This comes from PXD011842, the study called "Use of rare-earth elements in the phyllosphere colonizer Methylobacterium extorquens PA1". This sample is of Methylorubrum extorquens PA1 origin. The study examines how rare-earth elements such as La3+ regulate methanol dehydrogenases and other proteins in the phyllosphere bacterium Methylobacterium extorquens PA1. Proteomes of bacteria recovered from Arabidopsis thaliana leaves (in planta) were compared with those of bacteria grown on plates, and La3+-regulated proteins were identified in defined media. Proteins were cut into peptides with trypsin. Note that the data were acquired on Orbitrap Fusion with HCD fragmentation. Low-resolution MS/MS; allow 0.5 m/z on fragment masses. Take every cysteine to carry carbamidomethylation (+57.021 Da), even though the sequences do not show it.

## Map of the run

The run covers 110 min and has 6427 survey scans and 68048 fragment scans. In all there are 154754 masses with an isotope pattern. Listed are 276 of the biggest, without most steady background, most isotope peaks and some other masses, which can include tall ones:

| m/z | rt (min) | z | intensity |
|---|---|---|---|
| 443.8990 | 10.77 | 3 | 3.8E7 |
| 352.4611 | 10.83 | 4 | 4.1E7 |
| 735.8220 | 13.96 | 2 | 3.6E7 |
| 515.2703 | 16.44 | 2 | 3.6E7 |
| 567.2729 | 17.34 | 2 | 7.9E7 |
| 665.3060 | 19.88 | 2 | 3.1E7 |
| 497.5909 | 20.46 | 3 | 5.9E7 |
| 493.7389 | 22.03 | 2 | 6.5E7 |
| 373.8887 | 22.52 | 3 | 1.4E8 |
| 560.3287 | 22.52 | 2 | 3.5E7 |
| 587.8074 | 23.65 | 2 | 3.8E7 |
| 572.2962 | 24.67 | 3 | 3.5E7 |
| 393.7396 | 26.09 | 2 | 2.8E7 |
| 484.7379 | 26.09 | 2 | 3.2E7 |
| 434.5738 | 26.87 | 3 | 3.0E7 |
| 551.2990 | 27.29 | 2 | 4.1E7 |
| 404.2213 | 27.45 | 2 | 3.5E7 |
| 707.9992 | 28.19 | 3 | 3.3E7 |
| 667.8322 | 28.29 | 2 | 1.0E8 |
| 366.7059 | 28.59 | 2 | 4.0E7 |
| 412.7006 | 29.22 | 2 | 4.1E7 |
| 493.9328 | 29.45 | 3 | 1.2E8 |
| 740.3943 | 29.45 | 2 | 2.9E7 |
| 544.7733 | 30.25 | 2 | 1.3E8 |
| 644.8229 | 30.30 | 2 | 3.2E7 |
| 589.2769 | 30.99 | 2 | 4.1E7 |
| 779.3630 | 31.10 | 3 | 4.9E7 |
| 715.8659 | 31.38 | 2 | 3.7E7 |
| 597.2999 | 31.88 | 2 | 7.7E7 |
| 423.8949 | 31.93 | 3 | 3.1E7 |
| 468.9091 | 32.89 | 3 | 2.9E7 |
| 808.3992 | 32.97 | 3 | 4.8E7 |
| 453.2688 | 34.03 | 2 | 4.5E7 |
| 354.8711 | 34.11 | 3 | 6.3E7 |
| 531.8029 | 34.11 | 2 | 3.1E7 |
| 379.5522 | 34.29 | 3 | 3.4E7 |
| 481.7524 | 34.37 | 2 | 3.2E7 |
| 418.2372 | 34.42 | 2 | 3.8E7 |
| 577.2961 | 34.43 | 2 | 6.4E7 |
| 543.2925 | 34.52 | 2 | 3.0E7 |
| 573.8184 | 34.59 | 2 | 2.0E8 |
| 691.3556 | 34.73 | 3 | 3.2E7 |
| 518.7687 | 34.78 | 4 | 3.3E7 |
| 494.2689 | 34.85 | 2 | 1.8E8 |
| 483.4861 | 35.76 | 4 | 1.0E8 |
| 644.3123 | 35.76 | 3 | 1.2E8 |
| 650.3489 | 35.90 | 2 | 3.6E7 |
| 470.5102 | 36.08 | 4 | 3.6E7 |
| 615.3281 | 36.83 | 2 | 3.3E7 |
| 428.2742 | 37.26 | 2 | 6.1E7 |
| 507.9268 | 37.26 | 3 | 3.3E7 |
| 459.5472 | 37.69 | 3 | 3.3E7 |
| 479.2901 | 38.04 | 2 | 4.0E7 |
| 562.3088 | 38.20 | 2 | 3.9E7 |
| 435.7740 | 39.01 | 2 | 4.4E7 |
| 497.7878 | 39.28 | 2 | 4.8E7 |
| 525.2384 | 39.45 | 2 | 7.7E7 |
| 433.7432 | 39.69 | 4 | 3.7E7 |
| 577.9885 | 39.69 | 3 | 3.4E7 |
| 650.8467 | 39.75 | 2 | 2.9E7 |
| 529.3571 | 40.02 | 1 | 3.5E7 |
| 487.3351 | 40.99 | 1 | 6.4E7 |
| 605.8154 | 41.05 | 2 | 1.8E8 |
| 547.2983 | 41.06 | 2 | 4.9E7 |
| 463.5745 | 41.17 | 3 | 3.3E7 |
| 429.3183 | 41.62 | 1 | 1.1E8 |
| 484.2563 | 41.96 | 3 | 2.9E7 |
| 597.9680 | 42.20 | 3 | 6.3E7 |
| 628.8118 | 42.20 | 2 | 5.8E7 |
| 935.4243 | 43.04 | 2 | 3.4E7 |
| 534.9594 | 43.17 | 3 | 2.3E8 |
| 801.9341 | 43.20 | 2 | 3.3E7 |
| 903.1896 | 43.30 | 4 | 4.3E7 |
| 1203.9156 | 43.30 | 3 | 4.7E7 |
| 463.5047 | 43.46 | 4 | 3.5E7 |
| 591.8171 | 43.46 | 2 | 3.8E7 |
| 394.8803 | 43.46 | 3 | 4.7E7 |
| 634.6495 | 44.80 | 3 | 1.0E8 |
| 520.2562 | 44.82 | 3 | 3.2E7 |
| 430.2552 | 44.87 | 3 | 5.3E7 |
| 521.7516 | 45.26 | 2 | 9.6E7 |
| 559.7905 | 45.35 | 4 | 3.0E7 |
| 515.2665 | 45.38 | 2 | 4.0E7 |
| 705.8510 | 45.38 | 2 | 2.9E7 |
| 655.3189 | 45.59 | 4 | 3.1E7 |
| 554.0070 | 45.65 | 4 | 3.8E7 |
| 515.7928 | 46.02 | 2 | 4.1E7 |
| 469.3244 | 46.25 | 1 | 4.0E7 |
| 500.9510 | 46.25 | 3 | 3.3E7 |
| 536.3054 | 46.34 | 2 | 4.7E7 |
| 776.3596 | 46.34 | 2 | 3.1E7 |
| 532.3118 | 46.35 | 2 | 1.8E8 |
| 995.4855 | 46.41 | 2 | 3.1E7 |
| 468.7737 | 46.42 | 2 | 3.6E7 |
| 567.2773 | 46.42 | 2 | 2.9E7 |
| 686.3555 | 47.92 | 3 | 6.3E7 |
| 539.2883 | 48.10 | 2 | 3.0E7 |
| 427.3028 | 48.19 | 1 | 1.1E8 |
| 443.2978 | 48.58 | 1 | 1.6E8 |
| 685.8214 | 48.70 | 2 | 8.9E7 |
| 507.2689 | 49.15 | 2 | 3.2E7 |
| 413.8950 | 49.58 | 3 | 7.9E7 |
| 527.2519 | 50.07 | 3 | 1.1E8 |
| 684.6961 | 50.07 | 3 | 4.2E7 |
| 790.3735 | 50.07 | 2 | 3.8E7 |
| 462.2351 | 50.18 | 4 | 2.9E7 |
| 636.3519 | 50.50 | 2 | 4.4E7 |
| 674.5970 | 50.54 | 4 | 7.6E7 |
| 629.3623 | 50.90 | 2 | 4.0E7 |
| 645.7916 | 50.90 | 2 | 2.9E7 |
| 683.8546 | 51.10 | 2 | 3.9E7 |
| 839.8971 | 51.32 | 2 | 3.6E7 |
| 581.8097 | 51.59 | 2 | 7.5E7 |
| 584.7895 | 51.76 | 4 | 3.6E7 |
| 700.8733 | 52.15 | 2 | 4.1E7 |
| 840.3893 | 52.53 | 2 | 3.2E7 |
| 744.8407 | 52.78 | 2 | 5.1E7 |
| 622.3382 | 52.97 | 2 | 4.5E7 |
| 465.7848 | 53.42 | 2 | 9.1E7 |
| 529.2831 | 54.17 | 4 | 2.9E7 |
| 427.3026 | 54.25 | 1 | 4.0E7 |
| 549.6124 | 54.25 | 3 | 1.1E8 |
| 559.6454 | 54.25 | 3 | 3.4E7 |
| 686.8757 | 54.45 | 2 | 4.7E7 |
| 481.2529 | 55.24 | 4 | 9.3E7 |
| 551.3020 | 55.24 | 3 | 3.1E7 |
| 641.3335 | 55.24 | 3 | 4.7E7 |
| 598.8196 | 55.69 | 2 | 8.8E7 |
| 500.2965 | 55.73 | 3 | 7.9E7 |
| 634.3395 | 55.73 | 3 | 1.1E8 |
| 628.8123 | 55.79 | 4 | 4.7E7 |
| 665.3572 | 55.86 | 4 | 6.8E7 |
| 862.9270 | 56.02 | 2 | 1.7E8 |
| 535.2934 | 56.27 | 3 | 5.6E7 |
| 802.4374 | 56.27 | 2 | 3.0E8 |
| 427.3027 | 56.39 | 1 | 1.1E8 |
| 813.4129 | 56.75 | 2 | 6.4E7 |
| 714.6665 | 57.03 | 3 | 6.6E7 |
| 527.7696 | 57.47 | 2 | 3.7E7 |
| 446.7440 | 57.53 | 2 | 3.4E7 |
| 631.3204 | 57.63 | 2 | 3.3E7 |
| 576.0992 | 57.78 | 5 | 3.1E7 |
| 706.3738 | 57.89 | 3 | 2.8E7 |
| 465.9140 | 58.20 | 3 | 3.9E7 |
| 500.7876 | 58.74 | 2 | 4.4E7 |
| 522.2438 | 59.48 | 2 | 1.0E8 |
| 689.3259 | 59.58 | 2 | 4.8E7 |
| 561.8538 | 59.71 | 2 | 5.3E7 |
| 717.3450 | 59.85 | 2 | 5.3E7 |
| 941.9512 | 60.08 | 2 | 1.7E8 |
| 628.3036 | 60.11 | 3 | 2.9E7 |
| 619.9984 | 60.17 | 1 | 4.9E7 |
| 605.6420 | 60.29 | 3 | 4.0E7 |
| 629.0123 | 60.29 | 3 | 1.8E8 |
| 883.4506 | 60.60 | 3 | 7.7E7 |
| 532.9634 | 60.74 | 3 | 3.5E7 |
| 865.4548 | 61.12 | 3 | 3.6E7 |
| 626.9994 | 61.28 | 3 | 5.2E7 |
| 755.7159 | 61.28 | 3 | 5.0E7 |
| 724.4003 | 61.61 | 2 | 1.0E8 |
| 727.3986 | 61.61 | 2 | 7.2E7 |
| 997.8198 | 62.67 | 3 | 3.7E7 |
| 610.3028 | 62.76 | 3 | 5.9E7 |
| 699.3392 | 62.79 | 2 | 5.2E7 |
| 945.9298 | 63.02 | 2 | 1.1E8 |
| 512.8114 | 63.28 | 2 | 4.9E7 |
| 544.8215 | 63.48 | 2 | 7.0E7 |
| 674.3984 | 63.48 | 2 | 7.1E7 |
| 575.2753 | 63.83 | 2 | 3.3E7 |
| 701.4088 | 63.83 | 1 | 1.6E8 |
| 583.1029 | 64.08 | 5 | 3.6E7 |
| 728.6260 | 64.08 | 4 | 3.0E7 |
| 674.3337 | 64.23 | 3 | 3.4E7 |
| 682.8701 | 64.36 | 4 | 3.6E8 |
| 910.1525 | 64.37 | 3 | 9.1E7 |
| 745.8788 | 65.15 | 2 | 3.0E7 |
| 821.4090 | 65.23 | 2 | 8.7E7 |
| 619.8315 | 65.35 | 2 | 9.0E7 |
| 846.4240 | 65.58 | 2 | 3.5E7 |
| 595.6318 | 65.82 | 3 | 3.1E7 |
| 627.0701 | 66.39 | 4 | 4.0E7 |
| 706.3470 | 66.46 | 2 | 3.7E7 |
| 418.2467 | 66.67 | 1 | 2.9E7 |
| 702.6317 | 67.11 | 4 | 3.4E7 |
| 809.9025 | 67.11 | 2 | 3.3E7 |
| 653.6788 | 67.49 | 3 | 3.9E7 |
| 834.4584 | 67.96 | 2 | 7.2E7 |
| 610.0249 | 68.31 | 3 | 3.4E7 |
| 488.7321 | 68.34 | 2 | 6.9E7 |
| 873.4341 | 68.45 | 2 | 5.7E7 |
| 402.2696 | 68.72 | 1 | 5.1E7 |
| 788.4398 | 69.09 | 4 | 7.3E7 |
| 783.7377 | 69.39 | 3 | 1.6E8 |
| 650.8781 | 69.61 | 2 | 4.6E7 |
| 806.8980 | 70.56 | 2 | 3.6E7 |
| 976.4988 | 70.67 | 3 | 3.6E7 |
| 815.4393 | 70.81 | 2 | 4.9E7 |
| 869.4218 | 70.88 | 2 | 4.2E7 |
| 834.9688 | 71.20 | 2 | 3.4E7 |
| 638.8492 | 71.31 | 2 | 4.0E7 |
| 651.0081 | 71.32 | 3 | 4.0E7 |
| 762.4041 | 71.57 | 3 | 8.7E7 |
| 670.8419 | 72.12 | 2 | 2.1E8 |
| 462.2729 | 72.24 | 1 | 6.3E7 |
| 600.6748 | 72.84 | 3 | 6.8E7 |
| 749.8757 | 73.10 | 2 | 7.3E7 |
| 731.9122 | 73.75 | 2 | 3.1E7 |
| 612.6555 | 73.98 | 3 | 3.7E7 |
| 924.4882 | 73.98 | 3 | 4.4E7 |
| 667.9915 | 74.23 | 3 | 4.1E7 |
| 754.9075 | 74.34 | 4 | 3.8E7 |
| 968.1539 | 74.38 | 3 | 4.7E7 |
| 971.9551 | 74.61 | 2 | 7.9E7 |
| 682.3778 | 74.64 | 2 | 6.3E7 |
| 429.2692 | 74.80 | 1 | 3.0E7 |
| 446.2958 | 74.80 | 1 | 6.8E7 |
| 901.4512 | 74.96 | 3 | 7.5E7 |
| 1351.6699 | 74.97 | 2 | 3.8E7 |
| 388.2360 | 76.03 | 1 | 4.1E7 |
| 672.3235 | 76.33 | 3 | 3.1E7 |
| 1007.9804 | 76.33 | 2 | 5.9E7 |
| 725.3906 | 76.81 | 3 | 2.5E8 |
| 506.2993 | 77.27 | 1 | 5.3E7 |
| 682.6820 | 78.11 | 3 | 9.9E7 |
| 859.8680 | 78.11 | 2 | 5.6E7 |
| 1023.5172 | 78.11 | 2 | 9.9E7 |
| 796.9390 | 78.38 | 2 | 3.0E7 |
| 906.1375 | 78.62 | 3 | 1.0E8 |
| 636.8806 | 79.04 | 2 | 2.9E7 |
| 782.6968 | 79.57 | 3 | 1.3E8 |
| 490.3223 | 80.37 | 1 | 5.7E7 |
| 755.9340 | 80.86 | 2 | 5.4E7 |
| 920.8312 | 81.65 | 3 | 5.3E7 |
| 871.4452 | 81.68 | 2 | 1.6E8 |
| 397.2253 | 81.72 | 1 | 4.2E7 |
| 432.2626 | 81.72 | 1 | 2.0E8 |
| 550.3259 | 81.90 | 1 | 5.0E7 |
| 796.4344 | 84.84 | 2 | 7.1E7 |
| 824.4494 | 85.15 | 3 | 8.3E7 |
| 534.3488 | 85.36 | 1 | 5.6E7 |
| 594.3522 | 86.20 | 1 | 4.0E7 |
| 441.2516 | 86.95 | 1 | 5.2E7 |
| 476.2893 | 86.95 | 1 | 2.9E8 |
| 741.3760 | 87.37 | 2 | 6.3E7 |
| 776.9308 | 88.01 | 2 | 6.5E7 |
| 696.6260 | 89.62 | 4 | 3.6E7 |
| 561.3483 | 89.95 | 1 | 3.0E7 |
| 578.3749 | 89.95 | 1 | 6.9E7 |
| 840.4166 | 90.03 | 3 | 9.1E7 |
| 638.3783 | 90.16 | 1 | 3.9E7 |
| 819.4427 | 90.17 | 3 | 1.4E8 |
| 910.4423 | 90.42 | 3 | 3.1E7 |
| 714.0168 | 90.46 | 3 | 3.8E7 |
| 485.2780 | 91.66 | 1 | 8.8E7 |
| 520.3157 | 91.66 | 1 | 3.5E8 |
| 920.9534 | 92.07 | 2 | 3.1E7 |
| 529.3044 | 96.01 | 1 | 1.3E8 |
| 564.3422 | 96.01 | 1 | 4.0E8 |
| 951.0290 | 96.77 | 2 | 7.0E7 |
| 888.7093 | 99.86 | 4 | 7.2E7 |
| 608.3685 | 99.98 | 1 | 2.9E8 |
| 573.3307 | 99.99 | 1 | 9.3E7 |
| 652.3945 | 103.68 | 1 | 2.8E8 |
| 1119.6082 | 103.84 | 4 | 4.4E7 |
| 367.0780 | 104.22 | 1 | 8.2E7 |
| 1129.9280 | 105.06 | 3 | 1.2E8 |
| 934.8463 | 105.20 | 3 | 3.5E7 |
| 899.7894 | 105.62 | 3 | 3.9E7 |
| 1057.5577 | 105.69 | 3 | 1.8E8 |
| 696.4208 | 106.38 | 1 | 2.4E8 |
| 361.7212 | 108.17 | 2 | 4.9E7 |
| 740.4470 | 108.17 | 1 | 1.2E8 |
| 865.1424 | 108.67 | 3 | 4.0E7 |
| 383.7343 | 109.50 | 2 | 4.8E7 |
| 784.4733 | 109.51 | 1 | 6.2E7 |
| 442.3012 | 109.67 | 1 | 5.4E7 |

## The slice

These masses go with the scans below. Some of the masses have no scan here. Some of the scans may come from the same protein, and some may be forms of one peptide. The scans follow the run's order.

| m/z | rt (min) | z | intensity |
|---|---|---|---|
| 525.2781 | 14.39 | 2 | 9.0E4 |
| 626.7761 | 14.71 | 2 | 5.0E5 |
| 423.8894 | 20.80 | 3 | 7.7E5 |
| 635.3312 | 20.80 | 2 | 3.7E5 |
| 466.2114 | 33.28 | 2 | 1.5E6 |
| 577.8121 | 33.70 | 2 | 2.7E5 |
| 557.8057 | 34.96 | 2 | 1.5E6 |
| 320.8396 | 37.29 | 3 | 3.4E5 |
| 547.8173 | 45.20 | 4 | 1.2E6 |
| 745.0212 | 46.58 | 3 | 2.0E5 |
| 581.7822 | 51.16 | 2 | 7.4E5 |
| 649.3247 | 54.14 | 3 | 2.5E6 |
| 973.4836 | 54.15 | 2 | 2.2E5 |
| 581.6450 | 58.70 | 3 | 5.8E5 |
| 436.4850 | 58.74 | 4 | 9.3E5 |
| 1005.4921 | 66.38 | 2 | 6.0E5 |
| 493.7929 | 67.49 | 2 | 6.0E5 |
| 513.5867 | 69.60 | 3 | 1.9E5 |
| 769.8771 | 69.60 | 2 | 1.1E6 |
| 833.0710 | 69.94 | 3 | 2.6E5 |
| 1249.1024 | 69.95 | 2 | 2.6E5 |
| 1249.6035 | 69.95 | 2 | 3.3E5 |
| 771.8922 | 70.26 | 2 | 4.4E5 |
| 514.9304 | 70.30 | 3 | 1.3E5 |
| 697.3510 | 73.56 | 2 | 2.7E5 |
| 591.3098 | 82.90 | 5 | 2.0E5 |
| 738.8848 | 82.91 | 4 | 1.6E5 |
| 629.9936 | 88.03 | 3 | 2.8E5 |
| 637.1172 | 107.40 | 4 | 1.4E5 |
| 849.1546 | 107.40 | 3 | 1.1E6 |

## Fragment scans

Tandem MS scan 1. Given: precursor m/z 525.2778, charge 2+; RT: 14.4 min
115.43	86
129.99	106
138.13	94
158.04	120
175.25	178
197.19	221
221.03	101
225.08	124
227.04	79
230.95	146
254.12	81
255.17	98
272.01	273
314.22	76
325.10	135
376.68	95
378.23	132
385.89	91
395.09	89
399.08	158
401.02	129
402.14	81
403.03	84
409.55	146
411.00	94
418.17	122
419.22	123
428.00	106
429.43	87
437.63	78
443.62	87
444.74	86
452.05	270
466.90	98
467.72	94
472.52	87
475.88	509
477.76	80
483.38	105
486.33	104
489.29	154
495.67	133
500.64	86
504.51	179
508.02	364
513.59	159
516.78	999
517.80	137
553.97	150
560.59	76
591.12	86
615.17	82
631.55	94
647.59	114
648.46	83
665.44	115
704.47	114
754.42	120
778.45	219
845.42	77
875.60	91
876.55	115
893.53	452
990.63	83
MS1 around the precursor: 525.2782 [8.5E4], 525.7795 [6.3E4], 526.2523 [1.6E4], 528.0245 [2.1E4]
Putative peptide: RDIYVGGGGR
Certainty: probable, 95%
Fragment matches:
175.25: y1
254.12: b2-H2O
255.17: b2-NH3
647.59: b5
665.44: y7
704.47: b6
778.45: y8
875.60: b9
893.53: y9

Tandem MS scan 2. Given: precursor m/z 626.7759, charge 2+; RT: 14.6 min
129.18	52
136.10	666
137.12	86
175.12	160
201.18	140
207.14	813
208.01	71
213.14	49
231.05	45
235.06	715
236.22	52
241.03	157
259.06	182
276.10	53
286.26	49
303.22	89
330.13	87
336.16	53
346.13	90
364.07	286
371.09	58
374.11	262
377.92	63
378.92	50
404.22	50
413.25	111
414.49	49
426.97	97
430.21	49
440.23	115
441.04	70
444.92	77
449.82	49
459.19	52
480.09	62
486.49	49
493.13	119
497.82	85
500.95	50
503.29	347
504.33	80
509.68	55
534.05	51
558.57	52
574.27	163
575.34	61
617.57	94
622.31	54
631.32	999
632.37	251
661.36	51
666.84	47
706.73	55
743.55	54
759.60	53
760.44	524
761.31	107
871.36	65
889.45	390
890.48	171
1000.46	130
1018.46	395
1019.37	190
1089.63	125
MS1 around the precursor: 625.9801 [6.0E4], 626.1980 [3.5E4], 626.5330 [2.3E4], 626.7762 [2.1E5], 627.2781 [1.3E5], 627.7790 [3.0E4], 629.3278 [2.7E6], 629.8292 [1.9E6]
Putative peptide: YAEEEGAEAQR
Certainty: secure, 99%
Fragment matches:
175.12: y1
207.14: a2
235.06: b2
286.26: y2-NH3
303.22: y2
336.16: a3
346.13: b3-H2O
364.07: b3
374.11: y3
493.13: b4
503.29: y4
504.33: y4 iso1
509.68: y9++
574.27: y5
575.34: y5 iso1
617.57: p-H2O++
622.31: b5
631.32: y6
632.37: y6 iso1
661.36: b6-H2O
760.44: y7
761.31: y7 iso1
871.36: y8-H2O
889.45: y8
890.48: y8 iso1
1000.46: y9-H2O
1018.46: y9
1019.37: y9 iso1
1089.63: y10

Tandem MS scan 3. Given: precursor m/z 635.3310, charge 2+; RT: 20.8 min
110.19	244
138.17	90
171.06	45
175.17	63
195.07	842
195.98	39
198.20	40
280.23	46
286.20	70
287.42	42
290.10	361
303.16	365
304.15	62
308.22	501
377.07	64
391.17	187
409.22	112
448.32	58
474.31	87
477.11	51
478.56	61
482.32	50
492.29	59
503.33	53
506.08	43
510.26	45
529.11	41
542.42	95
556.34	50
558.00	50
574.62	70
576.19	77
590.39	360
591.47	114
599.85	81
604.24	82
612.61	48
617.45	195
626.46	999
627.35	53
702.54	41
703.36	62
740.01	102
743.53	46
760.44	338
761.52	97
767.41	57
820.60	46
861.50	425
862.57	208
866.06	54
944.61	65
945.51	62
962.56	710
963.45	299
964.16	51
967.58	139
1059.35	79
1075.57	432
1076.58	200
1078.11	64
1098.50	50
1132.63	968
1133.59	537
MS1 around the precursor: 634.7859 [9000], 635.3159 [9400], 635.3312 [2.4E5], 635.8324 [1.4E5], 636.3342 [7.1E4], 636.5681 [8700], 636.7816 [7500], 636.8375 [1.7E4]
Putative peptide: HGLTTGISAEQR
Certainty: secure, 99%
Fragment matches:
175.17: y1
195.07: b2
280.23: a3
286.20: y2-NH3
303.16: y2
308.22: b3
391.17: b4-H2O
409.22: b4
482.32: a5
492.29: b5-H2O
503.33: y4
510.26: b5
590.39: y5
591.47: y5 iso1
626.46: p-H2O++
703.36: y6
760.44: y7
761.52: y7 iso1
767.41: b8
820.60: b9-H2O
861.50: y8
862.57: y8 iso1
944.61: y9-H2O
962.56: y9
963.45: y9 iso1
967.58: b10
1075.57: y10
1076.58: y10 iso1
1132.63: y11
1133.59: y11 iso1

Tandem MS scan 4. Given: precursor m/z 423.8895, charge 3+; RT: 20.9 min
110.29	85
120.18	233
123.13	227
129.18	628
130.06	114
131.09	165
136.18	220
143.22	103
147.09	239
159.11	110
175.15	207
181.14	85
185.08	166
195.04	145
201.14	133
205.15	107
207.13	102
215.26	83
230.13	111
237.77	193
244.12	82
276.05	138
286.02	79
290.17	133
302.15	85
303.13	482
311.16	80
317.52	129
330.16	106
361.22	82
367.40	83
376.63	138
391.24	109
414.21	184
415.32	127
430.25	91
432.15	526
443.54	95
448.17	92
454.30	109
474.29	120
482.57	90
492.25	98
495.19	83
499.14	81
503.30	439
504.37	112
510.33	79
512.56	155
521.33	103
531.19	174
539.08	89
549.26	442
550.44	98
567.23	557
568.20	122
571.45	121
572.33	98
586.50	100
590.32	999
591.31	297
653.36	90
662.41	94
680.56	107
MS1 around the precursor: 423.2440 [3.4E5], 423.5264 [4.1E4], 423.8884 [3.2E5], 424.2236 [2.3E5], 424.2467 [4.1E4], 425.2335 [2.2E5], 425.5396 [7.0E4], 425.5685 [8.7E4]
The same neutral mass as scan 3, in a different charge state and at about the same time. The peaks in common include scan 3's b2, b5, y1, y2, y4 and y5.
Putative peptide: HGLTTGISAEQR
Certainty: secure, 99%
Fragment matches:
175.15: y1
195.04: b2
205.15: b4++
286.02: y2-NH3
290.17: b3-H2O
303.13: y2
414.21: y3-H2O
432.15: y3
492.25: b5-H2O
503.30: y4
504.37: y4 iso1
510.33: b5
549.26: b6-H2O
550.44: b6-H2O iso1
567.23: b6 or y11++
590.32: y5
591.31: y5 iso1

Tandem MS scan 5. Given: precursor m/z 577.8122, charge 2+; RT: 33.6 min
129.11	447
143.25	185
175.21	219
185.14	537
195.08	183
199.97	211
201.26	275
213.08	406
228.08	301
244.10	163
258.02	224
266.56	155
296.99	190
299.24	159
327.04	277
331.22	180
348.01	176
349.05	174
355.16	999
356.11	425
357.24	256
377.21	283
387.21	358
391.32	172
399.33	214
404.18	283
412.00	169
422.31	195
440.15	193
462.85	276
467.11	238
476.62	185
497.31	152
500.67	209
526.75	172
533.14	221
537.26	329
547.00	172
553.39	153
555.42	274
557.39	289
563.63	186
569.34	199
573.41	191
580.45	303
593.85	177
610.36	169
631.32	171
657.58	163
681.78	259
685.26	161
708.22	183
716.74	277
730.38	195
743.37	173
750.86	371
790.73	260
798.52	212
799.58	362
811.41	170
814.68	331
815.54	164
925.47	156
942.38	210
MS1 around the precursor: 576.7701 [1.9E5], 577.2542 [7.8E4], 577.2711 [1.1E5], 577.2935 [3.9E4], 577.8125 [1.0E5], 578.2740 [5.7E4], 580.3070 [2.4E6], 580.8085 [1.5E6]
Putative peptide: LVQAADAVPDR
Certainty: secure, 99%
Fragment matches:
175.21: y1
185.14: a2
195.08: b2-H2O
213.08: b2
387.21: y3
557.39: y5
743.37: y7
814.68: y8
815.54: y8 iso1
925.47: y9-NH3
942.38: y9

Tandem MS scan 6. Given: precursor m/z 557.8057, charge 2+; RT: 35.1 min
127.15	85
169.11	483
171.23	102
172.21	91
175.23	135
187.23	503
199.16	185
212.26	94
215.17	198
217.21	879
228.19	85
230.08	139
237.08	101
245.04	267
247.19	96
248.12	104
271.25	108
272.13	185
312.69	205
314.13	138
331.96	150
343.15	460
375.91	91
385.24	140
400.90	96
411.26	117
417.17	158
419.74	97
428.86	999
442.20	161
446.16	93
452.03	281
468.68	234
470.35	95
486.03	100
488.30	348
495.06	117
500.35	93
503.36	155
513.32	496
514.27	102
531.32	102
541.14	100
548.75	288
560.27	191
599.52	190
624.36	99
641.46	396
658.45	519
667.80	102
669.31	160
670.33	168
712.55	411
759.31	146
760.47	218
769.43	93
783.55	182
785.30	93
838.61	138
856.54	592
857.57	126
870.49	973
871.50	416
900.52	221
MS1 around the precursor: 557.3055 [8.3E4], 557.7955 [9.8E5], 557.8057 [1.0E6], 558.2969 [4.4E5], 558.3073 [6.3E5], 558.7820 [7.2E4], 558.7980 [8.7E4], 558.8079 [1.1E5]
Putative peptide: IMSAAQAVAPR
Certainty: secure, 99%
Fragment matches:
175.23: y1
217.21: a2
245.04: b2
272.13: y2
314.13: b3-H2O
343.15: y3
385.24: b4-H2O
442.20: y4
513.32: y5
514.27: y5 iso1
548.75: p-H2O++
624.36: y6-NH3
641.46: y6
712.55: y7
783.55: y8
870.49: y9
871.50: y9 iso1

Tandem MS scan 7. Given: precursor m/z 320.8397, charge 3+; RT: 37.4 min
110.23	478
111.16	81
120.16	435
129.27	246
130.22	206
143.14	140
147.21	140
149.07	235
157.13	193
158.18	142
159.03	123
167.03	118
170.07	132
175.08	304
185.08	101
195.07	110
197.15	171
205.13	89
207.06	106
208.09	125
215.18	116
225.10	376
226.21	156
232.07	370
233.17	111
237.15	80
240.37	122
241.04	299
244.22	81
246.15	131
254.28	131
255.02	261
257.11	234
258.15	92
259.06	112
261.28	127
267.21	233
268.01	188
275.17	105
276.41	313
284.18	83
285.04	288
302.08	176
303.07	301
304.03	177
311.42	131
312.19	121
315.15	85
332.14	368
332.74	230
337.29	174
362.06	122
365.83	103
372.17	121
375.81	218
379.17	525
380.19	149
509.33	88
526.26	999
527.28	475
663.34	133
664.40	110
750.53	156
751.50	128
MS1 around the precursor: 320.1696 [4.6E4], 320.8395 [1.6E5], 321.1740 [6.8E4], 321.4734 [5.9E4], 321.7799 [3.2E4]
Putative peptide: LPSHFFGR
Certainty: probable, 95%
Fragment matches:
110.23: H immonium
120.16: F immonium
157.13: y1-H2O
175.08: y1
232.07: y2
315.15: p-H2O+++
332.14: y5++
375.81: y6++
379.17: y3
380.19: y3 iso1
526.26: y4
527.28: y4 iso1
663.34: y5

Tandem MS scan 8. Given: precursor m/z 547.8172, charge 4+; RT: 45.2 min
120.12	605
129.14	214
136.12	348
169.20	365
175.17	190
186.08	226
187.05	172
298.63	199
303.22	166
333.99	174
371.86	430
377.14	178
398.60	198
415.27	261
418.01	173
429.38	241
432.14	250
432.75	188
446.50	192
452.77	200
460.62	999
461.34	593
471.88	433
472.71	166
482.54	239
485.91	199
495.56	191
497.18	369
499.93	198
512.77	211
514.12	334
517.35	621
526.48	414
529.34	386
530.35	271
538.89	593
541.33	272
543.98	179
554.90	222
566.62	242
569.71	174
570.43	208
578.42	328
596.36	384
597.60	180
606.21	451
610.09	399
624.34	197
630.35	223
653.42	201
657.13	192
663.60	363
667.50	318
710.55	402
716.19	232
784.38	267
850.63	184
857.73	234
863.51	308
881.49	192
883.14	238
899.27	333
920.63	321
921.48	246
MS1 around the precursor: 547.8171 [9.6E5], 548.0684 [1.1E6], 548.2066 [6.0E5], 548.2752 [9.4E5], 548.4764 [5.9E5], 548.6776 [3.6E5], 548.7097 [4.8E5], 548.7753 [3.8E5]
Putative peptide: TGKRPAVFLANLGPVAVHNAR
Certainty: secure, 99%
Fragment matches:
120.12: F immonium
175.17: y1
429.38: b8++
485.91: b9++
497.18: y4
517.35: y10++
578.42: b11++ or y5-H2O
596.36: y5
610.09: y12++
663.60: b13++
667.50: y6
710.55: b7
857.73: b8
863.51: y8
920.63: y9

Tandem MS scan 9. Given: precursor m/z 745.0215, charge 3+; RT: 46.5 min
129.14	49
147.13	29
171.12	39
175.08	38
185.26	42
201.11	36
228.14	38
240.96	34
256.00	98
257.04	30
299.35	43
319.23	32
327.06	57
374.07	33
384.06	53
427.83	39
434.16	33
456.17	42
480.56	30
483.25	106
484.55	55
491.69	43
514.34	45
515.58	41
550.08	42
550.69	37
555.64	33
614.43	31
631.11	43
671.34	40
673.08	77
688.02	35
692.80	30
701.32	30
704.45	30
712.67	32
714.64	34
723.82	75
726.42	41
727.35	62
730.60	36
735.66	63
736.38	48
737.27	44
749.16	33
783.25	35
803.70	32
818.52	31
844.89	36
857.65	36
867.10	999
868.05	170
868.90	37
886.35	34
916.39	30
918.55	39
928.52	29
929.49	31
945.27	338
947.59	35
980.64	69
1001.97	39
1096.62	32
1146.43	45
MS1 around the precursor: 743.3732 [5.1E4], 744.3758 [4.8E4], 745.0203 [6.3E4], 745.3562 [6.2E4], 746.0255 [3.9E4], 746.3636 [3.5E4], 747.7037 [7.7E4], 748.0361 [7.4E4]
Putative peptide: DGTAGVPLNRYAEEEGAEAQR
Certainty: secure, 99%
Fragment matches:
175.08: y1
256.00: b3-H2O
483.25: b6-H2O
818.52: y14++
867.10: y15++
945.27: y17++
980.64: y18++

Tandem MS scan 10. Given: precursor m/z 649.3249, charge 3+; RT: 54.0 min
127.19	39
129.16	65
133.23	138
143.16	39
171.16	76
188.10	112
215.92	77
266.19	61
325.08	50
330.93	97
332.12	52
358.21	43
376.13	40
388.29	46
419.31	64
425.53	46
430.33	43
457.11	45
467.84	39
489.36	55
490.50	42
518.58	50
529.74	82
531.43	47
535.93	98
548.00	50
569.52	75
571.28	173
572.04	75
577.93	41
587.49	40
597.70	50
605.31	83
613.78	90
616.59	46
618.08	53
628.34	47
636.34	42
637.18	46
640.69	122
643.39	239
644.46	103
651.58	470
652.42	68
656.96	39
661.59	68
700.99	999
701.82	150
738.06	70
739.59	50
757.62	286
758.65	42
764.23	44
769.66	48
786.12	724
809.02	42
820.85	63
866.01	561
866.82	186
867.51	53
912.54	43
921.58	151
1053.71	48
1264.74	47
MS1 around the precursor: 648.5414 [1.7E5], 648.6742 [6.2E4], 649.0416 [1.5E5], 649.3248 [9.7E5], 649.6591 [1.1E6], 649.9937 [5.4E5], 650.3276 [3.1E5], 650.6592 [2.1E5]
Putative peptide: NTCGIVCAPITLDEARR
Certainty: secure, 99%
Fragment matches:
188.10: a2
266.19: y4++
330.93: y2
358.21: b3-H2O
376.13: b3
531.43: y4
535.93: y9++
571.28: y10++
643.39: p-H2O+++
651.58: y11++
700.99: y12++
757.62: y13++
786.12: y14++
866.01: y15++

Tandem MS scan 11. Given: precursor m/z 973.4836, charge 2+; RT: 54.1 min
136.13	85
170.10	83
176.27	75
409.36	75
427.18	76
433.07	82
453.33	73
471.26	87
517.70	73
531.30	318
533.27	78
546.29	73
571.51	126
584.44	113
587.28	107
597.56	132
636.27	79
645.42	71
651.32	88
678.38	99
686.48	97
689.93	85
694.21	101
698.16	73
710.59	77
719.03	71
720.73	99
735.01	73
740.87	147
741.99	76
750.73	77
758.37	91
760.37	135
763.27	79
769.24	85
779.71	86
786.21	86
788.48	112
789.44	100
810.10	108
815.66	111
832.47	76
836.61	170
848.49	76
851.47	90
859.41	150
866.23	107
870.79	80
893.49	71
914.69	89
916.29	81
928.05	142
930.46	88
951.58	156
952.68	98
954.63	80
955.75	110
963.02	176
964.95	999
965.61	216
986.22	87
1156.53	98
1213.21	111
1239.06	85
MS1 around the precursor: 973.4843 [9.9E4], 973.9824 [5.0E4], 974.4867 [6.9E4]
The same neutral mass as scan 10, in a different charge state and at about the same time. The peaks in common include scan 10's y4, y10++, y11++, y14++ and y15++.
Putative peptide: NTCGIVCAPITLDEARR
Certainty: secure, 99%
Fragment matches:
433.07: b4
531.30: y4
546.29: b5
571.51: y10++
645.42: b6
651.32: y11++
786.21: y14++
788.48: b7-NH3
848.49: a8
859.41: b8-NH3
866.23: y15++
964.95: p-H2O++

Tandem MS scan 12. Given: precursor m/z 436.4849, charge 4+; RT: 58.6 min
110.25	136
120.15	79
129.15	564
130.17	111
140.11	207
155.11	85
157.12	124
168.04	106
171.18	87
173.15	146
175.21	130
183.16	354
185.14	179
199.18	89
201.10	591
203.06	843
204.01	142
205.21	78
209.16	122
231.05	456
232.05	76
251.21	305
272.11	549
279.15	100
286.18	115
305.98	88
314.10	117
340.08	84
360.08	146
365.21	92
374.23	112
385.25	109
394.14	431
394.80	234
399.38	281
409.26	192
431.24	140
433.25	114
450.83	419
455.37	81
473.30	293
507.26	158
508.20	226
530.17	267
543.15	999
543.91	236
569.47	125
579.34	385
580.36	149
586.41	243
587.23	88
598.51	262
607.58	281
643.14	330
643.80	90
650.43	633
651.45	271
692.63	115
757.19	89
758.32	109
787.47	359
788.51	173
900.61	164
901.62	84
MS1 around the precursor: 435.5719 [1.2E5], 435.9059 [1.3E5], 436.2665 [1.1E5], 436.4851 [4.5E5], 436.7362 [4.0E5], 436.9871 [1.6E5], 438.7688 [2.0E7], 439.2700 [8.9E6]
Putative peptide: TEEVAEAILHAAVHPR
Certainty: secure, 99%
Fragment matches:
175.21: y1
203.06: a2
231.05: b2
272.11: y2
360.08: b3
394.14: y7++
409.26: y3
450.83: y8++
507.26: y9++
508.20: y4
530.17: b5
543.15: y10++
579.34: y5
580.36: y5 iso1
607.58: y11++
643.14: y12++
650.43: y6
651.45: y6 iso1
692.63: y13++
757.19: y14++
787.47: y7
788.51: y7 iso1
900.61: y8
901.62: y8 iso1

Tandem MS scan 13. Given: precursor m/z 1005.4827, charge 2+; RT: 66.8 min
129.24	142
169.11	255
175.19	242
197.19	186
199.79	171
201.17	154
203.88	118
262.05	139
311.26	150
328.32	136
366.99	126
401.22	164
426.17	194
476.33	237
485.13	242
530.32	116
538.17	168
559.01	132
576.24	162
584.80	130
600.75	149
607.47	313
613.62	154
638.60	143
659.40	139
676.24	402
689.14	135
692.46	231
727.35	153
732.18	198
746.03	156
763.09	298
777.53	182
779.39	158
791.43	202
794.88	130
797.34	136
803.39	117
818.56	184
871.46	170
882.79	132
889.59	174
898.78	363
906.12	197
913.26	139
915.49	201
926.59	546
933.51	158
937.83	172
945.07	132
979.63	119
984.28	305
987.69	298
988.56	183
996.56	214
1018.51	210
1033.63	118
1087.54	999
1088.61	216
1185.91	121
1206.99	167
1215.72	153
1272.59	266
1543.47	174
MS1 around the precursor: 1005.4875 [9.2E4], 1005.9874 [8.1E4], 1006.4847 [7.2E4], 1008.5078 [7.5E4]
Putative peptide: TVYGGFLGGAPAGAVSEEDGR
Certainty: probable, 90%
Fragment matches:
175.19: y1
201.17: b2
476.33: y4
607.47: b6-H2O
692.46: y6
777.53: b8-H2O
791.43: y7
996.56: p-H2O++
1087.54: y11
1088.61: y11 iso1
1215.72: y13
1272.59: y14

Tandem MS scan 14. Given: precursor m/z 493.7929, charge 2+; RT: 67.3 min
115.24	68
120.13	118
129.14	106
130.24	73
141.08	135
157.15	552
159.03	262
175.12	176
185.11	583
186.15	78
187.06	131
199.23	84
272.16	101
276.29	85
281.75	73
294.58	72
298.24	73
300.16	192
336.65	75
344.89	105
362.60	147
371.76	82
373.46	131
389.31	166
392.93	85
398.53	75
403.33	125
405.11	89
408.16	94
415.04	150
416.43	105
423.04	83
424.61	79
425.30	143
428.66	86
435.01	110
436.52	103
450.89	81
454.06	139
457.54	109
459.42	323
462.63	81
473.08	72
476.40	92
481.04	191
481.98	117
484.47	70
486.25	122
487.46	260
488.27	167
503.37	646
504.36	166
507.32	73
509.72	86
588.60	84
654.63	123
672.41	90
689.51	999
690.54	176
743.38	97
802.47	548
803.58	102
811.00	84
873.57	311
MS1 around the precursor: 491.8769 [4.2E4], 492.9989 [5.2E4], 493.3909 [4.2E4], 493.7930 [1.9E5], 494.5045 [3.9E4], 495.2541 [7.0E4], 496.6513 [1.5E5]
Putative peptide: IALWNLTR
Certainty: secure, 99%
Fragment matches:
157.15: a2
159.03: W immonium
175.12: y1
185.11: b2
276.29: y2
298.24: b3
389.31: y3
484.47: b4
503.37: y4
504.36: y4 iso1
672.41: y5-NH3
689.51: y5
690.54: y5 iso1
802.47: y6
803.58: y6 iso1
873.57: y7

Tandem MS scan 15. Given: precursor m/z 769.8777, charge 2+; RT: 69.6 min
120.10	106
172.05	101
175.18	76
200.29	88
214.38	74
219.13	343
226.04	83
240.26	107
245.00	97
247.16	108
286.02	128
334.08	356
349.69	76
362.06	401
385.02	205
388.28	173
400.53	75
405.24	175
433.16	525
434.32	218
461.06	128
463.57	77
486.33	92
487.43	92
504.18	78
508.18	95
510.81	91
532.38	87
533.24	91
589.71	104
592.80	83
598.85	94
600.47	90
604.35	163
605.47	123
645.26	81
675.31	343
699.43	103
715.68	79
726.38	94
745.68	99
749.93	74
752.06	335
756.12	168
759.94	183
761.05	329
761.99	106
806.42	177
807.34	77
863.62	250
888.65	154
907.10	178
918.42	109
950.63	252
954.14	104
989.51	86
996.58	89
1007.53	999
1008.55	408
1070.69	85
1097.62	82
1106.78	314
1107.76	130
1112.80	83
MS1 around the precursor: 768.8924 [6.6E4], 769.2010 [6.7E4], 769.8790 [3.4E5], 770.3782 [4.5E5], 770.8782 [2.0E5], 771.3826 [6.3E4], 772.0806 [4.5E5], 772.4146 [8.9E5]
Putative peptide: VFDAVGSGMAGLQMR
Certainty: secure, 99%
Fragment matches:
120.10: F immonium
175.18: y1
219.13: a2
247.16: b2
334.08: a3
362.06: b3
405.24: a4
433.16: b4
532.38: b5
604.35: y5
675.31: y6
761.05: p-H2O++
806.42: y7
807.34: y7 iso1
863.62: y8
950.63: y9
989.51: y10-H2O
1007.53: y10
1008.55: y10 iso1
1106.78: y11
1107.76: y11 iso1

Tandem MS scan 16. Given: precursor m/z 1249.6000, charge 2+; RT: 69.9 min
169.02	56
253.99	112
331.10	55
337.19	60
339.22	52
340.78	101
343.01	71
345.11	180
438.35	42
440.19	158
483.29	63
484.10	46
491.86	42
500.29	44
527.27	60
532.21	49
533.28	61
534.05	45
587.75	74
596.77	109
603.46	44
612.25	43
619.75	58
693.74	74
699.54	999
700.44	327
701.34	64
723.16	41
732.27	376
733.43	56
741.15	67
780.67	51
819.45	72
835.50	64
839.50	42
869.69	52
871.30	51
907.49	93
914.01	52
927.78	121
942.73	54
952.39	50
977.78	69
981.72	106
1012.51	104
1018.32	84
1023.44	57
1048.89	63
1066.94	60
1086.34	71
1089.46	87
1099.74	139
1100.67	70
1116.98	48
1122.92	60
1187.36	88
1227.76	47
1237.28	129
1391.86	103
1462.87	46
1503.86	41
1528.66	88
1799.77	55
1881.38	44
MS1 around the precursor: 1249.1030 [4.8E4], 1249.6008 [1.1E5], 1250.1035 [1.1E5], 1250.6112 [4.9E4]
Putative peptide: IACLCSSDTVYQTEAVPAAEALK via the M+1 peak
Certainty: uncertain, 50%
Runners-up: IACLCSSDTVYQ[+0.9840]TEAVPAAEALK - outside chance, 10%
Fragment matches (best match):
345.11: b3
440.19: b4-H2O
699.54: y7
700.44: y7 iso1
780.67: y8-H2O
869.69: y9
907.49: b8
981.72: y10-NH3
1089.46: b10-H2O
1099.74: y11
1100.67: y11 iso1
1227.76: y12

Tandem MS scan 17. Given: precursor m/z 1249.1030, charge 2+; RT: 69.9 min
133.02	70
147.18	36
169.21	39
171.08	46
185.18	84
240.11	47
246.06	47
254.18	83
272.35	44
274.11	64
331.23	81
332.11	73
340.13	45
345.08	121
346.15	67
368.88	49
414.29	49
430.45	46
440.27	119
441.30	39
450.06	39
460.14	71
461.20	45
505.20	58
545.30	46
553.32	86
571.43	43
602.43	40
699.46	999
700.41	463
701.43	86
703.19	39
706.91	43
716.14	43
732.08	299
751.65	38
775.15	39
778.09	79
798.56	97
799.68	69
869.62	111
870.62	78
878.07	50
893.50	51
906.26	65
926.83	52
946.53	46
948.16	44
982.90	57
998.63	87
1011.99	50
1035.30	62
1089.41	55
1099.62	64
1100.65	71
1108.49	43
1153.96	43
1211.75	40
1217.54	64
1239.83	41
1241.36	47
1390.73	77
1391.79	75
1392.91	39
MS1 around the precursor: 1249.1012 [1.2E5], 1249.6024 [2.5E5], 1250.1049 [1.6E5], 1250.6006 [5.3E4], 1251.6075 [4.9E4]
Putative peptide: IACLCSSDTVYQTEAVPAAEALK
Certainty: secure, 99%
Fragment matches:
147.18: y1
185.18: b2
331.23: y3
345.08: b3
440.27: b4-H2O
602.43: y6
699.46: y7
700.41: y7 iso1
798.56: y8
869.62: y9
870.62: y9 iso1
998.63: y10
1089.41: b10-H2O
1099.62: y11
1390.73: y13
1391.79: y13 iso1

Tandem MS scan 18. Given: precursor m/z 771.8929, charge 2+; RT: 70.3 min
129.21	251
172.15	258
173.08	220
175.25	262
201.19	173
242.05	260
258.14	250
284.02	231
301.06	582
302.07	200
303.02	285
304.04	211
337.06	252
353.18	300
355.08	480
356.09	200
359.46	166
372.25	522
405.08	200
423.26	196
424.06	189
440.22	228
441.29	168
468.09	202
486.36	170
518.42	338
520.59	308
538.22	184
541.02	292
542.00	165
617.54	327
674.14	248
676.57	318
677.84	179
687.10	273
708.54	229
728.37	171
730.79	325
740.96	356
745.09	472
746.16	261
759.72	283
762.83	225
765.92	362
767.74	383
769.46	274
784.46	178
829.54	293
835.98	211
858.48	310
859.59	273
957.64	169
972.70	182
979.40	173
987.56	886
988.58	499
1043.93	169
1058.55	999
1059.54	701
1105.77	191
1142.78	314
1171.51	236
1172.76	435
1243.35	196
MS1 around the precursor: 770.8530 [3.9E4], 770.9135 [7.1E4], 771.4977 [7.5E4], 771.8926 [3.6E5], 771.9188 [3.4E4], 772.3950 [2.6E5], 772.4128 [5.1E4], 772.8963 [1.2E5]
Putative peptide: NGEALAEIQAEIER
Certainty: secure, 99%
Fragment matches:
172.15: b2
175.25: y1
284.02: b3-NH3
301.06: b3
355.08: b4-NH3
372.25: b4
468.09: b5-NH3
538.22: b6-H2O
617.54: y5
728.37: y6-NH3
762.83: p-H2O++
858.48: y7
979.40: b10-H2O
987.56: y8
988.58: y8 iso1
1058.55: y9
1059.54: y9 iso1
1171.51: y10

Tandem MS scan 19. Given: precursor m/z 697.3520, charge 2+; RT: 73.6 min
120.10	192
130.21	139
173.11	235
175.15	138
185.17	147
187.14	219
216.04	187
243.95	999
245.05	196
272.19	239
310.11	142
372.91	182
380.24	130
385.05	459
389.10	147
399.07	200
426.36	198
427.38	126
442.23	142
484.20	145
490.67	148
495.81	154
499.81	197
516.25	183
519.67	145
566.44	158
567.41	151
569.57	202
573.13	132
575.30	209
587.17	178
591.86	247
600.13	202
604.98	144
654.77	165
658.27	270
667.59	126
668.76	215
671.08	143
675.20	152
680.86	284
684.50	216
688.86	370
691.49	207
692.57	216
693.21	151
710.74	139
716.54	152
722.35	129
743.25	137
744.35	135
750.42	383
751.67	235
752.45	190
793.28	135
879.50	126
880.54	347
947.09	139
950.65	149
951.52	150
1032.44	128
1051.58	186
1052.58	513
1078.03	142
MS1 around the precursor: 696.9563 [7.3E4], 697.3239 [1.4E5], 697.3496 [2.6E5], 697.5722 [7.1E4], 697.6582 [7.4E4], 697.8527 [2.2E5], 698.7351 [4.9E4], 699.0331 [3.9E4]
Putative peptide: GWVTAEYAMLPR
Certainty: secure, 99%
Fragment matches:
175.15: y1
216.04: a2
243.95: b2
272.19: y2
385.05: y3
516.25: y4
587.17: y5
668.76: y11++
750.42: y6
879.50: y7
1051.58: y9

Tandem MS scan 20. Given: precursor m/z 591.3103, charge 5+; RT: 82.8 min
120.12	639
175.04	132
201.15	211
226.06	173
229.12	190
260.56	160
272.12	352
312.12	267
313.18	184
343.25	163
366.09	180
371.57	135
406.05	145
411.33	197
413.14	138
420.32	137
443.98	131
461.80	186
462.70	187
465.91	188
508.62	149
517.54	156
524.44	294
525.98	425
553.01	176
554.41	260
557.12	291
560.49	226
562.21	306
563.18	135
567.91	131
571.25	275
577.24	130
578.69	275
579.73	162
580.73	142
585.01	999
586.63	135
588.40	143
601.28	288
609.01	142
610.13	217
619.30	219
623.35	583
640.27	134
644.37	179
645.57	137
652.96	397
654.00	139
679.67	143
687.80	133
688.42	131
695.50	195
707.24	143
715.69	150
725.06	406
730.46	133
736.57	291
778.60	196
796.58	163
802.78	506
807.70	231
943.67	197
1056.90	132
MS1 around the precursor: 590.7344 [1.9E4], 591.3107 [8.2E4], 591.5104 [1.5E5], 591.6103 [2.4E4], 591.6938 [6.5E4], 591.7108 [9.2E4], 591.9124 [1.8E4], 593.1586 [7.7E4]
Putative peptide: IDHPDAEKAGAQALADLEGGADALVLVHR
Certainty: secure, 99%
Fragment matches:
175.04: y1
201.15: a2
229.12: b2
312.12: y2
366.09: b3
411.33: y3
524.44: y4
525.98: y10++
554.41: y11++
623.35: y5
652.96: b13++
736.57: y6
778.60: b7
802.78: b16++
807.70: y7

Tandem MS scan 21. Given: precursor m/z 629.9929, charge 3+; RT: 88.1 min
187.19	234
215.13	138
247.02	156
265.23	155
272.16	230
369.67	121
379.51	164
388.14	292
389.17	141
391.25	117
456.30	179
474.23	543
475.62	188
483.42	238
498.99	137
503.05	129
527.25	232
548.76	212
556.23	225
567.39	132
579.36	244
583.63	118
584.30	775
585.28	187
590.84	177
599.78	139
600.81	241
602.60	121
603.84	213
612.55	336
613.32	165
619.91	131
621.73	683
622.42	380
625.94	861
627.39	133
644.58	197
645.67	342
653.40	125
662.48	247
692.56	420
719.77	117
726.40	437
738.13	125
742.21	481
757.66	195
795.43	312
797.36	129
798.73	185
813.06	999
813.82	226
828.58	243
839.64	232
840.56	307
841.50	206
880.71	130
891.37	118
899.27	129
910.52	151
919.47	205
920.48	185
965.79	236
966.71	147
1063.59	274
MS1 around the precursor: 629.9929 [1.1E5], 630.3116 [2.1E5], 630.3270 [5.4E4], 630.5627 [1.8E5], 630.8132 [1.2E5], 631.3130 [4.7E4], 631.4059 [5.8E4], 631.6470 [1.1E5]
Putative peptide: EYLVSEAMHALGIPTTR
Certainty: secure, 99%
Fragment matches:
265.23: a2
379.51: y7++
474.23: y4
483.42: y9++
548.76: y10++
584.30: y11++
627.39: y6-NH3
644.58: y6
692.56: y13++
742.21: y14++
757.66: y7
798.73: y15++
828.58: y8
965.79: y9
966.71: y9 iso1

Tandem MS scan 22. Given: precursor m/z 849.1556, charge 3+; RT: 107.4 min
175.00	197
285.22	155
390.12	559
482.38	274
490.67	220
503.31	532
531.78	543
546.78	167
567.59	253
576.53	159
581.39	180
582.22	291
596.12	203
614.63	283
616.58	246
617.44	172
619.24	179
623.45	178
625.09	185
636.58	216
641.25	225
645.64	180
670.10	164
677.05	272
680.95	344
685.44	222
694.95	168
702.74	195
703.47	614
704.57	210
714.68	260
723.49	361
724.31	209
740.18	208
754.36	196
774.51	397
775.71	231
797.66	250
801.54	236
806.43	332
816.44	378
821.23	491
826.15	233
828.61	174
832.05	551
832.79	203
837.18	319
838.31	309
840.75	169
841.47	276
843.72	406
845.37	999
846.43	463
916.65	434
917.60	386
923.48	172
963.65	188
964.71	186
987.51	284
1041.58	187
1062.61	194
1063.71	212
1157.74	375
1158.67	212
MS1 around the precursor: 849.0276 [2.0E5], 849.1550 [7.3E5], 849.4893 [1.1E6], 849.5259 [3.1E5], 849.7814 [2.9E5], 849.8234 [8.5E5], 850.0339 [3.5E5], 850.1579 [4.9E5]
Putative peptide: GTLHPLTTAAVVAGVGLAAAASLLGGTR
Certainty: secure, 99%
Fragment matches:
175.00: y1
390.12: y4
482.38: b10++
503.31: y5
531.78: b11++
581.39: b12++
616.58: y6
619.24: b6
636.58: b14-H2O++
645.64: b14++
685.44: y7-H2O
694.95: b15++
703.47: y7
704.57: y7 iso1
714.68: b16-H2O++
723.49: b16++
774.51: y8
806.43: b18-H2O++
821.23: b8
845.37: y9
846.43: y9 iso1
916.65: y10
963.65: b10
987.51: y11
1062.61: b11
1157.74: y13
1158.67: y13 iso1

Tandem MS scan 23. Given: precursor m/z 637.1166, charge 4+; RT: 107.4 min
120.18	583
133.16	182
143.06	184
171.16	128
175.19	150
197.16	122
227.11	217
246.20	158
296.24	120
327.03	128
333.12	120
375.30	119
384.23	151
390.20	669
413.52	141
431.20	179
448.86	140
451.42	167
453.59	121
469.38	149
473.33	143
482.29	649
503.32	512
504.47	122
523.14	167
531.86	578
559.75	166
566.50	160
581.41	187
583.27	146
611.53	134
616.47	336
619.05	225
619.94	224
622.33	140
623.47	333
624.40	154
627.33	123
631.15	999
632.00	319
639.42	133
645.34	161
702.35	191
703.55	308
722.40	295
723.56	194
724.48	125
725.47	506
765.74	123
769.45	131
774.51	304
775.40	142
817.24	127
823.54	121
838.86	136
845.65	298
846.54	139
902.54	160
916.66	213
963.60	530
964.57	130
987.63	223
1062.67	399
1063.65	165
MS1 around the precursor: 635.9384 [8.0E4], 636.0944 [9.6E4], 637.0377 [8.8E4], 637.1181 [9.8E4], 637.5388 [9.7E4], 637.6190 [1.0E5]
Same neutral mass as scan 22, at another charge and at about the same time. Shared peaks include scan 22's y4, y5, y6, y7, y8, y9, y10 and y11.
Putative peptide: GTLHPLTTAAVVAGVGLAAAASLLGGTR
Certainty: secure, 99%
Fragment matches:
175.19: y1
333.12: y3
390.20: y4
482.29: b10++
503.32: y5
504.47: y5 iso1
531.86: b11++
581.41: b12++
616.47: y6
645.34: b14++
703.55: y7
774.51: y8
775.40: y8 iso1
845.65: y9
846.54: y9 iso1
916.66: y10
963.60: b10
964.57: b10 iso1
987.63: y11
1062.67: b11
1063.65: b11 iso1

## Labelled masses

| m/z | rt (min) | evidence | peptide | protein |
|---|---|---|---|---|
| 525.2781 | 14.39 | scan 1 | RDIYVGGGGR | SDR family NAD(P)-dependent oxidoreductase (A0AAX3WMN3) |
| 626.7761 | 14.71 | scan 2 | YAEEEGAEAQR | ribAB |
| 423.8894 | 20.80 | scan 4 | HGLTTGISAEQR | ribAB |
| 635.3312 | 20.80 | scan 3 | HGLTTGISAEQR | ribAB |
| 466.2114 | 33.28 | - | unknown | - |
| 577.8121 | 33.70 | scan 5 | LVQAADAVPDR | Glycosyltransferase (A0AAX3WL96) |
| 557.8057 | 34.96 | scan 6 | IMSAAQAVAPR | SDR family NAD(P)-dependent oxidoreductase (A0AAX3WMN3) |
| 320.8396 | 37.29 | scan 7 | LPSHFFGR | ydiU |
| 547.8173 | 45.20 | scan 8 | TGKRPAVFLANLGPVAVHNAR | mcmB |
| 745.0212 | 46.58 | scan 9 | DGTAGVPLNRYAEEEGAEAQR | ribAB |
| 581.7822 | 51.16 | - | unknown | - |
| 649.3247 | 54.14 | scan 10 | NTCGIVCAPITLDEARR | ribAB |
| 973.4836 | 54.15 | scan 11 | NTCGIVCAPITLDEARR | ribAB |
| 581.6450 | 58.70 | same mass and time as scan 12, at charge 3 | TEEVAEAILHAAVHPR | SDR family NAD(P)-dependent oxidoreductase (A0AAX3WMN3) |
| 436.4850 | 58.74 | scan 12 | TEEVAEAILHAAVHPR | SDR family NAD(P)-dependent oxidoreductase (A0AAX3WMN3) |
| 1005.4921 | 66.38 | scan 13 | TVYGGFLGGAPAGAVSEEDGR | a variant or close relative of Glycosyltransferase (A0AAX3WL96) |
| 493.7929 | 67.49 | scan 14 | IALWNLTR | ydiU |
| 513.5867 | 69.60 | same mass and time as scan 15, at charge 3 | VFDAVGSGMAGLQMR | SDR family NAD(P)-dependent oxidoreductase (A0AAX3WMN3) |
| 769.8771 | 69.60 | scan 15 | VFDAVGSGMAGLQMR | SDR family NAD(P)-dependent oxidoreductase (A0AAX3WMN3) |
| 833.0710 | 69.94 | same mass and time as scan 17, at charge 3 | IACLCSSDTVYQTEAVPAAEALK | mcmB |
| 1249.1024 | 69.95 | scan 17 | IACLCSSDTVYQTEAVPAAEALK | mcmB |
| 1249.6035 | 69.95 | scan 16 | IACLCSSDTVYQTEAVPAAEALK via the M+1 peak (uncertain) | mcmB, if the peptide is right |
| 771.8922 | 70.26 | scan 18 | NGEALAEIQAEIER | SDR family NAD(P)-dependent oxidoreductase (A0AAX3WMN3) |
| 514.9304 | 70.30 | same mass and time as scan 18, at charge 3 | NGEALAEIQAEIER | SDR family NAD(P)-dependent oxidoreductase (A0AAX3WMN3) |
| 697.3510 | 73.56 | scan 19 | GWVTAEYAMLPR | rph |
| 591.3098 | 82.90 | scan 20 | IDHPDAEKAGAQALADLEGGADALVLVHR | mcmB |
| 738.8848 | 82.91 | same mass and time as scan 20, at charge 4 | IDHPDAEKAGAQALADLEGGADALVLVHR | mcmB |
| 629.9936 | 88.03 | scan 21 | EYLVSEAMHALGIPTTR | ydiU |
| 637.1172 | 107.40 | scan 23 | GTLHPLTTAAVVAGVGLAAAASLLGGTR | SDR family NAD(P)-dependent oxidoreductase (A0AAX3WMN3) |
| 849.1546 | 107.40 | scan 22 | GTLHPLTTAAVVAGVGLAAAASLLGGTR | SDR family NAD(P)-dependent oxidoreductase (A0AAX3WMN3) |

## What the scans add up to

- Scans 1, 6, 12, 15, 18, 22 and 23: 6 peptides of SDR family NAD(P)-dependent oxidoreductase (KEC54_07935, A0AAX3WMN3, Methylorubrum extorquens). These scans cover residues 44-57, 219-270 and 307-334 of its 336 residues.
- Scans 2, 3, 4, 9, 10 and 11: 4 peptides of 3,4-dihydroxy-2-butanone 4-phosphate synthase (ribAB, A0A2N9APT2, Methylorubrum extorquens). These scans cover residues 72-88, 114-125 and 310-330 of its 380 residues.
- Scans 5 and 13: 2 peptides of Glycosyltransferase (KEC54_06975, A0AAX3WL96, Methylorubrum extorquens) or of its close relatives.
- Scans 7, 14 and 21: 3 peptides of Protein nucleotidyltransferase YdiU (ydiU, A9W9J2, Methylorubrum extorquens). These scans cover residues 14-21, 133-149 and 292-299 of its 497 residues.
- Scans 8, 17 and 20: 3 peptides of Methylmalonyl-CoA beta subunit (mcmB, A0A2N9ARV5, Methylorubrum extorquens). These scans cover residues 97-125, 504-524 and 562-584 of its 631 residues. Scan 16 may belong here too.